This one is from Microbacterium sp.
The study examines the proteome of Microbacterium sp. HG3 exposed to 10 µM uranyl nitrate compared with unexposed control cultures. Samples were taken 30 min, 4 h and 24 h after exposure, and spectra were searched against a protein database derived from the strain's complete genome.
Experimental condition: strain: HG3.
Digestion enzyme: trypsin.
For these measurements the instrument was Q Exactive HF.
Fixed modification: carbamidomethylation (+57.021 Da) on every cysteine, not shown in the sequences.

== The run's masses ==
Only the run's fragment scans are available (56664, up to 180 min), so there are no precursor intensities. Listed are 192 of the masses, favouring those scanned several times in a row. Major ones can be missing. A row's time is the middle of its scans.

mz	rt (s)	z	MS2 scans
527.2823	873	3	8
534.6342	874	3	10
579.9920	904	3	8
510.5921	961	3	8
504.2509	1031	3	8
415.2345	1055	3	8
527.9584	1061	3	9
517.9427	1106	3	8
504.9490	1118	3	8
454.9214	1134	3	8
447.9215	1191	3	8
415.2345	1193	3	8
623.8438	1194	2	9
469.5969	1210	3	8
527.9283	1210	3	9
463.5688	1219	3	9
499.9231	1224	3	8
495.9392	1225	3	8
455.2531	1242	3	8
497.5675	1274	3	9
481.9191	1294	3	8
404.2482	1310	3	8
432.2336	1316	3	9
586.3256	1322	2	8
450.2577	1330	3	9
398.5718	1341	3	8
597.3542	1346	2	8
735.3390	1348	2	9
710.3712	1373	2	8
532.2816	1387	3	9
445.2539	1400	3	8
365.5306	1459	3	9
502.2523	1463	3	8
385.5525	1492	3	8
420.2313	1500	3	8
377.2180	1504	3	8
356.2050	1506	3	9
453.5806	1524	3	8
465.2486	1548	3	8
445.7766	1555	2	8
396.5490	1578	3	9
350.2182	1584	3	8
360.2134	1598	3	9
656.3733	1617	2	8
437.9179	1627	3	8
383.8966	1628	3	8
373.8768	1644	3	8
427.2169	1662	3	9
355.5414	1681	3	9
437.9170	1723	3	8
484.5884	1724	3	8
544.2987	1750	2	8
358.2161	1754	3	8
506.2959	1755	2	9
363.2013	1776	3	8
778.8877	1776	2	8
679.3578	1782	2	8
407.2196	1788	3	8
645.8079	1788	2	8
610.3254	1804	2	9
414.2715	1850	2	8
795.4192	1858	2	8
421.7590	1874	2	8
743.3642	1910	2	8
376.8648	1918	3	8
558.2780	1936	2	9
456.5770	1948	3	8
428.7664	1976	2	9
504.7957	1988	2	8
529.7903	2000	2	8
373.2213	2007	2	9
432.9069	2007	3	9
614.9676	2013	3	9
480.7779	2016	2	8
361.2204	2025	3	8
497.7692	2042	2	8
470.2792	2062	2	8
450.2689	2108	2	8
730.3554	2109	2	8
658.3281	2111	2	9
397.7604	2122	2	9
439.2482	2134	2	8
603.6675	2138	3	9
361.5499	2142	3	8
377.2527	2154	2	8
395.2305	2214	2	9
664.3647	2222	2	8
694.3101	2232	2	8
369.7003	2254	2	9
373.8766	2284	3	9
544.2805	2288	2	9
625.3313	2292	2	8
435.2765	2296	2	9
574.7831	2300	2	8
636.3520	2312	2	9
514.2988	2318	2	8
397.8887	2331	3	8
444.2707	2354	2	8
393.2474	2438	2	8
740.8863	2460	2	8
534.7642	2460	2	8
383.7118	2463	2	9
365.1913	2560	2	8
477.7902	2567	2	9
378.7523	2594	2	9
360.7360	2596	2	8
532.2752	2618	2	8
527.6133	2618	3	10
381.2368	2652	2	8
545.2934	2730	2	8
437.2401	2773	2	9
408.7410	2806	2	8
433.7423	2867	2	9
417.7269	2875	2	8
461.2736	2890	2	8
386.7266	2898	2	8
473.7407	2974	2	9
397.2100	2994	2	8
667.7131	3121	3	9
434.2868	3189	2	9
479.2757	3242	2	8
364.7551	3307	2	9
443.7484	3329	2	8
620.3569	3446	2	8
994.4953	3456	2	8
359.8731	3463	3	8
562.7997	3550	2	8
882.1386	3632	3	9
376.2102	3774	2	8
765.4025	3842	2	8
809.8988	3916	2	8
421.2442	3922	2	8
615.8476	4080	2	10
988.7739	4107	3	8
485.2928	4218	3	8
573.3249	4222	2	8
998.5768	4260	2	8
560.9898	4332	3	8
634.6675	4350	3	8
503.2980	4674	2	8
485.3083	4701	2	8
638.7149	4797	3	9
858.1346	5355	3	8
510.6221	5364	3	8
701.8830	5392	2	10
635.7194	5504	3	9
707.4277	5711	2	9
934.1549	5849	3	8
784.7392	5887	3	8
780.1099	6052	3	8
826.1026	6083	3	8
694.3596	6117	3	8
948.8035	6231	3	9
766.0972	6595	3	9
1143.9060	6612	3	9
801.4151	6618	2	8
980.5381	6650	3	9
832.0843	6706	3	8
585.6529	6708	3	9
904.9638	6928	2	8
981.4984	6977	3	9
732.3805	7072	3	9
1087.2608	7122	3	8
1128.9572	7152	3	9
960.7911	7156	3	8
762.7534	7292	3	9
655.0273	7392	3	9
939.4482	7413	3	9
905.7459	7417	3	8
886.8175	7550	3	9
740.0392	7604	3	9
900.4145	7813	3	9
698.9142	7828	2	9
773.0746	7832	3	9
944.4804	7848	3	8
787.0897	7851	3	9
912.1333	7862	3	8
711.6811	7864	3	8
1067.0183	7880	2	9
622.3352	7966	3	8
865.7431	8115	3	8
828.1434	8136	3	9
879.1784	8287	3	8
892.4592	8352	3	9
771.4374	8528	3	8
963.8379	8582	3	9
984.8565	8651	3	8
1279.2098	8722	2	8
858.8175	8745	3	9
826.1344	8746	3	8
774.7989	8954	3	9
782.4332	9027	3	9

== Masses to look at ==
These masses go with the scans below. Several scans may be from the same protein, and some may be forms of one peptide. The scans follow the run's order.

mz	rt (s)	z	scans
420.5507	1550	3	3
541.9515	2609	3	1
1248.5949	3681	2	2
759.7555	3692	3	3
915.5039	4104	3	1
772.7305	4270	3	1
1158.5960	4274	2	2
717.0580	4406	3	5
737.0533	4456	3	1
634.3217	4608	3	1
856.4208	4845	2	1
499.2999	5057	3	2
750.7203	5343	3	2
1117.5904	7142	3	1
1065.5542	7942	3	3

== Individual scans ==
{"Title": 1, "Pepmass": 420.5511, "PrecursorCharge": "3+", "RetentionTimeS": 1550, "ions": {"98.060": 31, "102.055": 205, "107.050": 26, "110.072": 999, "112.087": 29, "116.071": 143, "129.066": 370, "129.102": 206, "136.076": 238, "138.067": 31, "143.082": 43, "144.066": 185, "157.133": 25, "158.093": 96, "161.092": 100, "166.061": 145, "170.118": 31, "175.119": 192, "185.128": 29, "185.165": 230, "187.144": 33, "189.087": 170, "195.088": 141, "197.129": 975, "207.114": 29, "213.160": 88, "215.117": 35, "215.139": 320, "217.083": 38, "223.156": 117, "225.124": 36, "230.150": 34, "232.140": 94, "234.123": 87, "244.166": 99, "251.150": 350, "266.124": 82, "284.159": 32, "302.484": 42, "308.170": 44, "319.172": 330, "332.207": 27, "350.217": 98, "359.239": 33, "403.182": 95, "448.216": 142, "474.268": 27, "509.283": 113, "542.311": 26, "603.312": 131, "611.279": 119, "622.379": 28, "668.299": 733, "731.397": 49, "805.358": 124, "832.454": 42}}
Ions assigned: 175.119 -> y1 | 232.140 -> y2 | 319.172 -> y3 | 448.216 -> y4 | 611.279 -> y5 | 668.299 -> y6 | 805.358 -> y7 | 403.182 -> y7++ | 158.093 -> y1-NH3 | 215.117 -> y2-NH3 | 225.124 -> b2-H2O | 102.055 -> a1 | 215.139 -> a2 | 185.165 -> IV-CO internal | 189.087 -> ES-CO internal | 195.088 -> HG internal | 213.160 -> IV internal | 217.083 -> ES internal | 223.156 -> LH-CO internal | 251.150 -> LH internal | 308.170 -> LHG internal | 350.217 -> VLH internal | 110.072 -> imm(H) | 112.087 -> imm(R-NH3) | 136.076 -> imm(Y)
Match: EIVLHGYESGR 99%

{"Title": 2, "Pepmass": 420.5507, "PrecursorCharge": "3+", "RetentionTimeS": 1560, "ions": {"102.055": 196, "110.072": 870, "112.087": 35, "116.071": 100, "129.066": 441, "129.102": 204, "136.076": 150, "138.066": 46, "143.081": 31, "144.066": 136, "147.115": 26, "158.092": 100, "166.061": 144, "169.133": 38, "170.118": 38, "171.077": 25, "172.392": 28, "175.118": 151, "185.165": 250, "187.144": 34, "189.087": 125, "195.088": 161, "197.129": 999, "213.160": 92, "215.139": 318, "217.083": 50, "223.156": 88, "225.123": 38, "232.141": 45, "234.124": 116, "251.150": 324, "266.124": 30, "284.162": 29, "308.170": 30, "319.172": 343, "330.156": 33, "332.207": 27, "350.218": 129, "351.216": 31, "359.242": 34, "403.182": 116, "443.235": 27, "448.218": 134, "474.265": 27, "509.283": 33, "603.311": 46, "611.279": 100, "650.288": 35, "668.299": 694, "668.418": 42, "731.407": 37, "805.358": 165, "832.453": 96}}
The same precursor as scan 1 and at about the same time. The peaks in common include scan 1's y1, y2, y3, y4, y5, y6, y7 and y7++.
Ions assigned: 175.118 -> y1 | 232.141 -> y2 | 319.172 -> y3 | 448.218 -> y4 | 611.279 -> y5 | 668.299 -> y6 | 805.358 -> y7 | 403.182 -> y7++ | 158.092 -> y1-NH3 | 650.288 -> y6-H2O | 225.123 -> b2-H2O | 102.055 -> a1 | 215.139 -> a2 | 185.165 -> IV-CO internal | 189.087 -> ES-CO internal | 195.088 -> HG internal | 213.160 -> IV internal | 217.083 -> ES internal | 223.156 -> LH-CO internal | 251.150 -> LH internal | 308.170 -> LHG internal | 350.218 -> VLH internal | 110.072 -> imm(H) | 112.087 -> imm(R-NH3) | 136.076 -> imm(Y)
Match: EIVLHGYESGR 99%

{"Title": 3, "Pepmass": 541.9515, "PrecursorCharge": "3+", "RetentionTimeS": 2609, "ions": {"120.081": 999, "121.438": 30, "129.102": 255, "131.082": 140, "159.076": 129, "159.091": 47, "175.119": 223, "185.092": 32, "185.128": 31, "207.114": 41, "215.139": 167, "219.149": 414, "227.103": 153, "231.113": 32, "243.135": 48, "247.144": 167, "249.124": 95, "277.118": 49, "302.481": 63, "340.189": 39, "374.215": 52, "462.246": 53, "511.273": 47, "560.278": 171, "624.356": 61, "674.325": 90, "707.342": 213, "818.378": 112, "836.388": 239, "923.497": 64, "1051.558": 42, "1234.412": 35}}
Ions assigned: 175.119 -> y1 | 374.215 -> y4 | 511.273 -> y5 | 624.356 -> y6 | 923.497 -> y9 | 1051.558 -> y11 | 243.135 -> b2 | 215.139 -> a2
Match: IESAATGADAILHGAAR 90%

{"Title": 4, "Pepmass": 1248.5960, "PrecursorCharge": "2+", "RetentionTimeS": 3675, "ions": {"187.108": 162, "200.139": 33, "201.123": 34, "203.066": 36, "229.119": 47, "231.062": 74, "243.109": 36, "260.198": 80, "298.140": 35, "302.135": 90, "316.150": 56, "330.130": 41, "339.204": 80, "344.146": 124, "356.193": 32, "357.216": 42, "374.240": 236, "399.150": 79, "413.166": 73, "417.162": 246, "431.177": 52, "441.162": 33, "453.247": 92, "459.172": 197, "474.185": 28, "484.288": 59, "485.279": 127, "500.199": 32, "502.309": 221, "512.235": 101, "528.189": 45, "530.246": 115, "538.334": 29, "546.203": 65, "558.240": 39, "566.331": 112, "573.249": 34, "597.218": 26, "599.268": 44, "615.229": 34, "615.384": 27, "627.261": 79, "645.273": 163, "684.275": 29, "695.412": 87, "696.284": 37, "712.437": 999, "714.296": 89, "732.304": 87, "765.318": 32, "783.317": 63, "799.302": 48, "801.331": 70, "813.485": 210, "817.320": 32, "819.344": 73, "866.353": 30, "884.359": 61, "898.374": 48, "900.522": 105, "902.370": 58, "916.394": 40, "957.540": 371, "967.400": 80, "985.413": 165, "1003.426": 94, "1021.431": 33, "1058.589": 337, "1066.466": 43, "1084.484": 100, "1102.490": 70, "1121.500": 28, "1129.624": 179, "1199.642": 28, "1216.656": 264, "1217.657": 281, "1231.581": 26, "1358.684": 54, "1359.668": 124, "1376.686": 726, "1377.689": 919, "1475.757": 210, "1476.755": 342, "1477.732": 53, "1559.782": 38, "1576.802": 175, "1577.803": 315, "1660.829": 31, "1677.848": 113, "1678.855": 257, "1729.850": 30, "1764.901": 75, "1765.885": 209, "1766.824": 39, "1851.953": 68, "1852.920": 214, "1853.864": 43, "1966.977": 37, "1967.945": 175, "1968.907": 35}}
Ions assigned: 260.198 -> y2 | 374.240 -> y3 | 615.384 -> y5 | 712.437 -> y6 | 813.485 -> y7 | 900.522 -> y8 | 957.540 -> y9 | 1058.589 -> y10 | 1129.624 -> y11 | 1216.656 -> y12 | 1376.686 -> y13 | 1475.757 -> y14 | 1576.802 -> y15 | 1677.848 -> y16 | 1764.901 -> y17 | 187.108 -> b2 | 302.135 -> b3 | 417.162 -> b4 | 530.246 -> b5 | 645.273 -> b6 | 732.304 -> b7 | 819.344 -> b8 | 1021.431 -> b10 | 357.216 -> y3-NH3 | 484.288 -> y4-H2O | 485.279 -> y4-NH3 | 695.412 -> y6-NH3 | 1358.684 -> y13-H2O | 1359.668 -> y13-NH3 | 1559.782 -> y15-NH3 | 1660.829 -> y16-NH3 | 399.150 -> b4-H2O | 512.235 -> b5-H2O | 627.261 -> b6-H2O | 714.296 -> b7-H2O | 801.331 -> b8-H2O | 902.370 -> b9-H2O | 1003.426 -> b10-H2O | 1102.490 -> b11-H2O | 201.123 -> TV internal | 203.066 -> DS internal | 229.119 -> DL internal | 231.062 -> DD internal | 243.109 -> QN internal | 298.140 -> LDS-H2O internal | 316.150 -> LDS internal | 330.130 -> VDD internal | 339.204 -> PIQ internal | 344.146 -> DDL internal | 356.193 -> IQN internal | 431.177 -> DLDS internal | 453.247 -> PIQN internal | 459.172 -> DDLD internal | 566.331 -> PIQNI internal | 1217.657 -> y12 iso1 | 1377.689 -> y13 iso1 | 1476.755 -> y14 iso1 | 1577.803 -> y15 iso1
Match: SVDDLDSSTTVCSATGSTPIQNIK 99%

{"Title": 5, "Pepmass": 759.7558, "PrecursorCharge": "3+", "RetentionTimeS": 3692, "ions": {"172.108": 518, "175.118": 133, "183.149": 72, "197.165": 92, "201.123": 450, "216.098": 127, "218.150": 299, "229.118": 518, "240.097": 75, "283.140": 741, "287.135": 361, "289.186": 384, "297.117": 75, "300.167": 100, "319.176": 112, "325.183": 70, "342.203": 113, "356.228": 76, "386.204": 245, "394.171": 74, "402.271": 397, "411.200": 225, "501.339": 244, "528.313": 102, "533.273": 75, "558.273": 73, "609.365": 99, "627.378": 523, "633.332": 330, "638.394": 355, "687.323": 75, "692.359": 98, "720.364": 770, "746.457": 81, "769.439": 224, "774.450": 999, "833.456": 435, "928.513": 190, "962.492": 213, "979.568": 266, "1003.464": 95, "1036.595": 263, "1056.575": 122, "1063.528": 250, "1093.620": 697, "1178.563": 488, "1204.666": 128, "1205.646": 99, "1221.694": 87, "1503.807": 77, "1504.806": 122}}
Ions assigned: 218.150 -> y2 | 289.186 -> y3 | 402.271 -> y4 | 501.339 -> y5 | 638.394 -> y6 | 769.439 -> y7 | 979.568 -> y9 | 1036.595 -> y10 | 1093.620 -> y11 | 1503.807 -> y15 | 356.228 -> b3 | 528.313 -> b5 | 627.378 -> b6 | 774.450 -> b7 | 928.513 -> b9 | 1056.575 -> b10 | 201.123 -> y2-NH3 | 609.365 -> b6-H2O | 746.457 -> a7 | 216.098 -> NT internal | 283.140 -> PGQ internal | 287.135 -> NTA internal | 386.204 -> NTAV internal | 411.200 -> PGQQ internal | 1504.806 -> y15 iso1
Match: KINTAVFPGQQGGPLMHVIAAK 99%
Protein: Serine hydroxymethyltransferase (NMQ05_05625, A0ACD4B882, Microbacterium maritypicum)

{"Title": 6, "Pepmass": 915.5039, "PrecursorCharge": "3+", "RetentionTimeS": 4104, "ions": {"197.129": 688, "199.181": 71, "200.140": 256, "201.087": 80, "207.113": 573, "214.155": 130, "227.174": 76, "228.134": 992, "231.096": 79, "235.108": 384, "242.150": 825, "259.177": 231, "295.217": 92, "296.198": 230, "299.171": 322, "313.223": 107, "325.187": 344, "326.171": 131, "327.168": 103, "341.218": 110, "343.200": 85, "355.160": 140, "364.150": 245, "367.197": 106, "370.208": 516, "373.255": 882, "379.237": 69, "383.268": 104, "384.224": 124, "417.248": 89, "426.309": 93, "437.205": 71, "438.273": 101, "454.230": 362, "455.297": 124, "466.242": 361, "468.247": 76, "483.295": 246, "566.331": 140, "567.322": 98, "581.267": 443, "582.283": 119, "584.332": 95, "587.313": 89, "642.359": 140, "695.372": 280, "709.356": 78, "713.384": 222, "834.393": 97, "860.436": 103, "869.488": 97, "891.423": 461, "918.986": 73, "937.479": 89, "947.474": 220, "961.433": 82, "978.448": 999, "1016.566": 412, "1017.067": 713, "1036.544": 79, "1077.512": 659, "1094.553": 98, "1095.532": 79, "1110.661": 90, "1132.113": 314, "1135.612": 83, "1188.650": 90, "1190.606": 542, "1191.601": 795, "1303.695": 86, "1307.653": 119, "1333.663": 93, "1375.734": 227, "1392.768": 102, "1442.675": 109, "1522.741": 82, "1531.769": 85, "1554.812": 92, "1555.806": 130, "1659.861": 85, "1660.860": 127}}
Ions assigned: 373.255 -> y3 | 642.359 -> y6 | 869.488 -> y8 | 1392.768 -> y13 | 1016.566 -> y20++ | 242.150 -> b3 | 370.208 -> b4 | 483.295 -> b5 | 584.332 -> b6 | 713.384 -> b7 | 1375.734 -> y13-NH3 | 566.331 -> b6-H2O | 567.322 -> b6-NH3 | 695.372 -> b7-H2O | 214.155 -> a3 | 455.297 -> a5 | 296.198 -> PVV internal | 299.171 -> AVQ internal | 325.187 -> QLT-H2O internal | 326.171 -> EPV internal | 341.218 -> VQL internal | 343.200 -> QLT internal | 379.237 -> APIP internal | 468.247 -> PGDVV internal | 1017.067 -> y20++ iso1
Match: AAVQLTEPVVTATAPIPSEARPGDVVR 90%

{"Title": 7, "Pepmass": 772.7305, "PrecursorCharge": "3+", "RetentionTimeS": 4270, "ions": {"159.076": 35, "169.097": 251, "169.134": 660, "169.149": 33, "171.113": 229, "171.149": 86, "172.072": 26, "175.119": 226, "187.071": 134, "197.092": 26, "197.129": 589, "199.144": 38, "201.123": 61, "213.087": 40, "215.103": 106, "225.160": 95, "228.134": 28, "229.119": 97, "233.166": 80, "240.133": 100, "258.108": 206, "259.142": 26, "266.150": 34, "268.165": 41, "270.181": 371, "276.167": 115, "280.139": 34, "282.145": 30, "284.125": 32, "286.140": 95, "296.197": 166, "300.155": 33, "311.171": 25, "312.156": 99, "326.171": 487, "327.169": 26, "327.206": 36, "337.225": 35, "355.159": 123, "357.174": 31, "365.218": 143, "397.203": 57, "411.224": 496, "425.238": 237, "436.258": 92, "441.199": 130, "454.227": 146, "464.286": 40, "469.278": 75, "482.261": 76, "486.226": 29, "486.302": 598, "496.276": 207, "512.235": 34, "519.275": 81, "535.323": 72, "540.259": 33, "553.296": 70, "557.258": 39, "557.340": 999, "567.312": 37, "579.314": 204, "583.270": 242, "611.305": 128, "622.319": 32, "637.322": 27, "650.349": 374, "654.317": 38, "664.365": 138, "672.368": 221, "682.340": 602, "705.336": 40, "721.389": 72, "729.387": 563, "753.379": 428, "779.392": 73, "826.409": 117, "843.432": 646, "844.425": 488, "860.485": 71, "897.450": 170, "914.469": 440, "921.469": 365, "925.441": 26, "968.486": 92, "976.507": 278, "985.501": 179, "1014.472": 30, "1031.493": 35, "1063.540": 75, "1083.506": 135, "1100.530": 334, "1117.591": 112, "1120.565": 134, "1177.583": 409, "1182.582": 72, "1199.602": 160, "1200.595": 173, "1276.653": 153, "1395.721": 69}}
Ions assigned: 175.119 -> y1 | 276.167 -> y2 | 486.302 -> y4 | 557.340 -> y5 | 672.368 -> y6 | 729.387 -> y7 | 843.432 -> y8 | 914.469 -> y9 | 985.501 -> y10 | 1100.530 -> y11 | 1199.602 -> y12 | 1395.721 -> y14 | 258.108 -> b3 | 355.159 -> b4 | 454.227 -> b5 | 583.270 -> b6 | 682.340 -> b7 | 753.379 -> b8 | 921.469 -> b10 | 1117.591 -> b12 | 259.142 -> y2-NH3 | 469.278 -> y4-NH3 | 826.409 -> y8-NH3 | 897.450 -> y9-NH3 | 968.486 -> y10-NH3 | 1083.506 -> y11-NH3 | 1182.582 -> y12-NH3 | 327.169 -> a4 | 159.076 -> AD-CO internal | 169.097 -> AP internal | 169.134 -> PV-CO internal | 171.113 -> VA internal | 171.149 -> VV-CO internal | 172.072 -> NG internal | 187.071 -> AD internal | 197.129 -> PV internal | 199.144 -> VV internal | 201.123 -> VE-CO internal | 213.087 -> DP internal | 215.103 -> VD internal | 229.119 -> VE internal | 240.133 -> APA internal | 266.150 -> PAP internal | 268.165 -> VAP internal | 282.145 -> EVA-H2O internal | 284.125 -> ADP internal | 286.140 -> VDA internal | 296.197 -> PVV internal | 300.155 -> EVA internal | 312.156 -> DPV internal | 326.171 -> PVE internal | 357.174 -> VDAA internal | 365.218 -> PAPV internal | 411.224 -> PVVD internal | 425.238 -> PVEV internal | 441.199 -> DPVE internal | 464.286 -> PAPVV internal | 482.261 -> PVVDA internal | 496.276 -> PVEVA internal | 553.296 -> PVVDAA internal | 579.314 -> PAPVVD internal
Match: AADPVEVAPAPVVDAANGDAPLTR 99%

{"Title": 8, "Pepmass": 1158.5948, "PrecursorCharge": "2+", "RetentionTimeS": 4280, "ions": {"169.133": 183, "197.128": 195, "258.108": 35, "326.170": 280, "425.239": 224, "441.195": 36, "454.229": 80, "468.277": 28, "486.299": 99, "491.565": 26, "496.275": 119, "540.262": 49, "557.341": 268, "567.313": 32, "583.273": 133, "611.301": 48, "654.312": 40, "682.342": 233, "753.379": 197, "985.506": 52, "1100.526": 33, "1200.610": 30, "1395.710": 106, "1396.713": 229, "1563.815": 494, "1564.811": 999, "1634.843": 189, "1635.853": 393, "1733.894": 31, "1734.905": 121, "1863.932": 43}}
The same neutral mass as scan 7, at another charge and at about the same time. The peaks in common include scan 7's b6, b7, b8, y4, y5, y10, y11 and y14.
Ions assigned: 486.299 -> y4 | 557.341 -> y5 | 985.506 -> y10 | 1100.526 -> y11 | 1395.710 -> y14 | 1563.815 -> y16 | 1634.843 -> y17 | 1733.894 -> y18 | 258.108 -> b3 | 454.229 -> b5 | 583.273 -> b6 | 682.342 -> b7 | 753.379 -> b8 | 326.170 -> PVE internal | 425.239 -> PVEV internal | 441.195 -> DPVE internal | 496.275 -> PVEVA internal
Match: AADPVEVAPAPVVDAANGDAPLTR 90%

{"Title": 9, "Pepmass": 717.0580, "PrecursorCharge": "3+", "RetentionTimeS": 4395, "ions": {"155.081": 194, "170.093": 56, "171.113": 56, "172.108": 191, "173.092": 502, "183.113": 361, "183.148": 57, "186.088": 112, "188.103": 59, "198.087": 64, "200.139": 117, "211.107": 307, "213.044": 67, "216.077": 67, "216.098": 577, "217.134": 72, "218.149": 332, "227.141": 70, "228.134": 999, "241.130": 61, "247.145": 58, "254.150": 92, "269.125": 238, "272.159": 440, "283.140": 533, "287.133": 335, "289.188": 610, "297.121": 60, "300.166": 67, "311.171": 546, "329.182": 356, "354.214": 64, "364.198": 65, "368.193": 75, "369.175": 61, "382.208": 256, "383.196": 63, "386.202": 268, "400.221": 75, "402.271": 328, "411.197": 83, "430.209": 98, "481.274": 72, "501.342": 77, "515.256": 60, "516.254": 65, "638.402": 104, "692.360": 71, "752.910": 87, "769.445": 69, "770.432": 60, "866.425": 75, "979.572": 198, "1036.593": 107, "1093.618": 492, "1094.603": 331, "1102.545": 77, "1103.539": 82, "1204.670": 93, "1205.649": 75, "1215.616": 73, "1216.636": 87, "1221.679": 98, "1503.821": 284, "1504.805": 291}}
Relative to scan 5, this peptide measures about 128.09 Da lighter. Recurring here: that scan's y4, y5, y6, y7, y9, y10, y11 and y15. Shifted by that mass: that scan's b3 to 228.134 (b2 here), b5 to 400.221 (b4 here).
Ions assigned: 218.149 -> y2 | 289.188 -> y3 | 402.271 -> y4 | 501.342 -> y5 | 638.402 -> y6 | 769.445 -> y7 | 979.572 -> y9 | 1036.593 -> y10 | 1093.618 -> y11 | 1221.679 -> y12 | 1503.821 -> y15 | 228.134 -> b2 | 329.182 -> b3 | 400.221 -> b4 | 272.159 -> y3-NH3 | 1204.670 -> y12-NH3 | 211.107 -> b2-NH3 | 311.171 -> b3-H2O | 382.208 -> b4-H2O | 383.196 -> b4-NH3 | 481.274 -> b5-H2O | 200.139 -> a2 | 155.081 -> PG internal | 171.113 -> AV internal | 173.092 -> TA internal | 186.088 -> GQ internal | 188.103 -> NT-CO internal | 198.087 -> NT-H2O internal | 216.098 -> NT internal | 247.145 -> VF internal | 269.125 -> NTA-H2O internal | 283.140 -> PGQ internal | 287.133 -> NTA internal | 386.202 -> NTAV internal | 411.197 -> PGQQ internal | 430.209 -> FPGQ internal
Match: INTAVFPGQQGGPLMHVIAAK 99%
Protein: Serine hydroxymethyltransferase (NMQ05_05625, A0ACD4B882, Microbacterium maritypicum)

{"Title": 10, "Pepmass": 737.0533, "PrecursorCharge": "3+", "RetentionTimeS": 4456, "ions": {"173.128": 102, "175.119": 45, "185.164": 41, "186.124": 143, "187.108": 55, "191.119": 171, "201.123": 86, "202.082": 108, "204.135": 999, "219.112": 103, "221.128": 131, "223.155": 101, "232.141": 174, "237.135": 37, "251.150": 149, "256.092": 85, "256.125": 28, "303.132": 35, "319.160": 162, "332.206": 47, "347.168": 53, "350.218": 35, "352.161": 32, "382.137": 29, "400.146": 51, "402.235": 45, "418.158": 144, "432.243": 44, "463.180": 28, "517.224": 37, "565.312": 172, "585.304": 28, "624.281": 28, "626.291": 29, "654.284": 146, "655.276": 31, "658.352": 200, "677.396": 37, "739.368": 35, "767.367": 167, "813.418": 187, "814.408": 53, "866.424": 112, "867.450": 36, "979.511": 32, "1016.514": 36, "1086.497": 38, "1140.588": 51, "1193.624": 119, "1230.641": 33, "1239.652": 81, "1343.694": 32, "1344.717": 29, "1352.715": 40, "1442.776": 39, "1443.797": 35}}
Ions assigned: 204.135 -> y2 | 319.160 -> y3 | 432.243 -> y4 | 1230.641 -> y11 | 1343.694 -> y12 | 1442.776 -> y13 | 202.082 -> b3 | 303.132 -> b4 | 418.158 -> b5 | 517.224 -> b6 | 654.284 -> b7 | 767.367 -> b8 | 866.424 -> b9 | 979.511 -> b10 | 1193.624 -> b12 | 186.124 -> y2-H2O | 187.108 -> y2-NH3 | 400.146 -> b5-H2O | 626.291 -> a7 | 739.368 -> a8 | 223.155 -> HL-CO internal | 237.135 -> VH internal | 251.150 -> HL internal | 350.218 -> VHL internal | 352.161 -> DVH internal
Match: SGGTDVHLVLVDLRDAEIDGK 99%
Protein: Serine hydroxymethyltransferase (NMQ05_05625, A0ACD4B882, Microbacterium maritypicum)

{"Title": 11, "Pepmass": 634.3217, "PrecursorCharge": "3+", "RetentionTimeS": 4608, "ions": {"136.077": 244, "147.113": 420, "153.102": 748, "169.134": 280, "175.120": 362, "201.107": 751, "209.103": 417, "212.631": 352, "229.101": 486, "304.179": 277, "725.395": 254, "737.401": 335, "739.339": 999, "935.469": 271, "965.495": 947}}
Ions assigned: 147.113 -> y1 | 737.401 -> y7 | 965.495 -> y9 | 209.103 -> b2 | 739.339 -> b8 | 304.179 -> b3-H2O | 201.107 -> PM-CO internal | 229.101 -> PM internal
Match: HALSSGADPVPMVAAFAMK as its M+1 isotope 90%
Protein: DNA polymerase III subunit delta (NMQ05_07795, A0ACD4BAQ8, Microbacterium maritypicum)

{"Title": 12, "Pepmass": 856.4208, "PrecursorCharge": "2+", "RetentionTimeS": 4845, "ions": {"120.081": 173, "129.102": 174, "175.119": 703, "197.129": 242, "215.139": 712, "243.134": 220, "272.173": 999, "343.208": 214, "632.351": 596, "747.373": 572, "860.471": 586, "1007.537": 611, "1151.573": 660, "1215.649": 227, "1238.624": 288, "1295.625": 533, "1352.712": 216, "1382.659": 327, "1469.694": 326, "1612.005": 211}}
Ions assigned: 175.119 -> y1 | 272.173 -> y2 | 343.208 -> y3 | 632.351 -> y6 | 747.373 -> y7 | 860.471 -> y8 | 1007.537 -> y9 | 1151.573 -> y11 | 1238.624 -> y12 | 1295.625 -> y13 | 1382.659 -> y14 | 1469.694 -> y15 | 243.134 -> b2 | 215.139 -> a2 | 120.081 -> imm(F)
Match: ELSSGSGSFIDAAFAPR 99%

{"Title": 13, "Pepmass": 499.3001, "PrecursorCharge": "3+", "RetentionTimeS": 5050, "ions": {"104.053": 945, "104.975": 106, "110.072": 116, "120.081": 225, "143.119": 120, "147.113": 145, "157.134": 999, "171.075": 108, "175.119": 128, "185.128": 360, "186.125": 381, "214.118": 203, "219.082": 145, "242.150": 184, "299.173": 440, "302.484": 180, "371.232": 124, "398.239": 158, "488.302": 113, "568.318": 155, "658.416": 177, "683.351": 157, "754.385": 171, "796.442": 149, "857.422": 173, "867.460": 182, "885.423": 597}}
Ions assigned: 147.113 -> y1 | 488.302 -> y4 | 658.416 -> y6 | 185.128 -> b2 | 299.173 -> b3 | 398.239 -> b4 | 371.232 -> y3-H2O | 157.134 -> a2 | 242.150 -> AGL internal
Match: ALNVLQQAGLVELK 90%
Protein: MetQ/NlpA family ABC transporter substrate-binding protein (NMQ05_05960, A0ACD4B9F6, Microbacterium maritypicum)

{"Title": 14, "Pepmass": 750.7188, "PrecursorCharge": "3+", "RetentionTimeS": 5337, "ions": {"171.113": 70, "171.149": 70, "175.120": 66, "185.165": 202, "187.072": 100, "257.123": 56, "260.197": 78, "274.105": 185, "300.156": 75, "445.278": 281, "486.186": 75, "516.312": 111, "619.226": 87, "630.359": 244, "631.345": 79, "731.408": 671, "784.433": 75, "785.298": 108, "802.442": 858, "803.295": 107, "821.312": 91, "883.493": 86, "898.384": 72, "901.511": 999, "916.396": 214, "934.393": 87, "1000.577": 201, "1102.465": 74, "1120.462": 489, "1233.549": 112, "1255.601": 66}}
Ions assigned: nothing assigned
Match: not identified

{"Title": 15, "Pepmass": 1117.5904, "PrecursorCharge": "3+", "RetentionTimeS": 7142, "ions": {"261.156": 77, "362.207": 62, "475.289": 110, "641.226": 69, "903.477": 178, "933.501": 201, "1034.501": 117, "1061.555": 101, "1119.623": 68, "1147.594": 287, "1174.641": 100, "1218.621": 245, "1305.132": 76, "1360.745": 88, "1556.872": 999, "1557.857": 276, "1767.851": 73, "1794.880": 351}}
Ions assigned: 261.156 -> y2 | 362.207 -> y3 | 475.289 -> y4 | 933.501 -> y9 | 1061.555 -> y10 | 1174.641 -> y11 | 1360.745 -> y13 | 1556.872 -> y15 | 903.477 -> b7 | 1034.501 -> b8 | 1147.594 -> b9 | 1218.621 -> b10 | 1794.880 -> b15
Match: RQQTFLEMIASENFVPVSVLQSQGSVLTNK 90%
Protein: Serine hydroxymethyltransferase (NMQ05_05625, A0ACD4B882, Microbacterium maritypicum)

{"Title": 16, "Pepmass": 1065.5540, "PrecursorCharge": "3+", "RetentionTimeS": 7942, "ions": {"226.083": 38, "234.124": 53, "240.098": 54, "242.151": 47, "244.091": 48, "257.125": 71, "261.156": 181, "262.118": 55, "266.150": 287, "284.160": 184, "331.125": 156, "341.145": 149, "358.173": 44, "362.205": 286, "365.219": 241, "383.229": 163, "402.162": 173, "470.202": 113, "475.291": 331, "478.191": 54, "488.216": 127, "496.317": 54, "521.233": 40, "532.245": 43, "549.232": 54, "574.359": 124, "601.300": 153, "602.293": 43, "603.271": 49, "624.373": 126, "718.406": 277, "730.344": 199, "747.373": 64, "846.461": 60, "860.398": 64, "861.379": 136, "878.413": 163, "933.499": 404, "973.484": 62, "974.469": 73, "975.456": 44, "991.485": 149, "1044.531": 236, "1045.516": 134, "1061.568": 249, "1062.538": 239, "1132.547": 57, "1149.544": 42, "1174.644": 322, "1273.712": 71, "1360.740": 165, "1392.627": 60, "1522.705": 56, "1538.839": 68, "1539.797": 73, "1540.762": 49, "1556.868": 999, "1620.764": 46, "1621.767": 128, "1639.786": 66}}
Compared with scan 15, this peptide measures about 156.11 Da lighter. The peaks in common include that scan's y2, y3, y4, y9, y10, y11, y13 and y15. Moved by the same mass: scan 15's b7 to 747.373 (b6 here), b8 to 878.413 (b7 here), b9 to 991.485 (b8 here).
Ions assigned: 261.156 -> y2 | 362.205 -> y3 | 475.291 -> y4 | 574.359 -> y5 | 718.406 -> y7 | 846.461 -> y8 | 933.499 -> y9 | 1061.568 -> y10 | 1174.644 -> y11 | 1273.712 -> y12 | 1360.740 -> y13 | 1556.868 -> y15 | 257.125 -> b2 | 358.173 -> b3 | 747.373 -> b6 | 878.413 -> b7 | 991.485 -> b8 | 1062.538 -> b9 | 1149.544 -> b10 | 1392.627 -> b12 | 1538.839 -> y15-H2O | 240.098 -> b2-NH3 | 341.145 -> b3-NH3 | 488.216 -> b4-NH3 | 601.300 -> b5-NH3 | 730.344 -> b6-NH3 | 860.398 -> b7-H2O | 861.379 -> b7-NH3 | 973.484 -> b8-H2O | 974.469 -> b8-NH3 | 1044.531 -> b9-H2O | 1045.516 -> b9-NH3 | 1132.547 -> b10-NH3 | 1522.705 -> b13-NH3 | 1620.764 -> b14-H2O | 1621.767 -> b14-NH3 | 226.083 -> EN-H2O internal | 234.124 -> NF-CO internal | 242.151 -> LQ internal | 244.091 -> EN internal | 262.118 -> NF internal | 266.150 -> PVS-H2O internal | 284.160 -> PVS internal | 331.125 -> SEN internal | 383.229 -> VPVS internal | 402.162 -> ASEN internal | 478.191 -> SENF internal | 496.317 -> PVSVL internal | 624.373 -> PVSVLQ internal
Match: QQTFLEMIASENFVPVSVLQSQGSVLTNK 99%
Protein: Serine hydroxymethyltransferase (NMQ05_05625, A0ACD4B882, Microbacterium maritypicum)

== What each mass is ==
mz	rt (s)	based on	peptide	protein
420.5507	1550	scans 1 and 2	EIVLHGYESGR	-
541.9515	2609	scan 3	IESAATGADAILHGAAR	-
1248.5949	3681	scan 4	SVDDLDSSTTVCSATGSTPIQNIK	-
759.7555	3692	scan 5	KINTAVFPGQQGGPLMHVIAAK	Serine hydroxymethyltransferase (A0ACD4B882)
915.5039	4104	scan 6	AAVQLTEPVVTATAPIPSEARPGDVVR	-
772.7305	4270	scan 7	AADPVEVAPAPVVDAANGDAPLTR	-
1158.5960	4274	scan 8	AADPVEVAPAPVVDAANGDAPLTR	-
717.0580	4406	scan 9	INTAVFPGQQGGPLMHVIAAK	Serine hydroxymethyltransferase (A0ACD4B882)
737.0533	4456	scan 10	SGGTDVHLVLVDLRDAEIDGK	Serine hydroxymethyltransferase (A0ACD4B882)
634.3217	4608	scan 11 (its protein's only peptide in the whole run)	HALSSGADPVPMVAAFAMK as its M+1 isotope	DNA polymerase III subunit delta (A0ACD4BAQ8) (rests on one peptide)
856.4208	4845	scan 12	ELSSGSGSFIDAAFAPR	-
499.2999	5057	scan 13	ALNVLQQAGLVELK	MetQ/NlpA family ABC transporter substrate-binding protein (A0ACD4B9F6)
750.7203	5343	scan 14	unlabelled	-
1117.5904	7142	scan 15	RQQTFLEMIASENFVPVSVLQSQGSVLTNK	Serine hydroxymethyltransferase (A0ACD4B882)
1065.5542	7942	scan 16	QQTFLEMIASENFVPVSVLQSQGSVLTNK	Serine hydroxymethyltransferase (A0ACD4B882)

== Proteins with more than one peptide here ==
- Scans 5, 9, 10, 15 and 16: 5 peptides of Serine hydroxymethyltransferase (NMQ05_05625, A0ACD4B882, Microbacterium maritypicum). These scans cover residues 27-56, 252-273 and 317-337 of its 424 residues.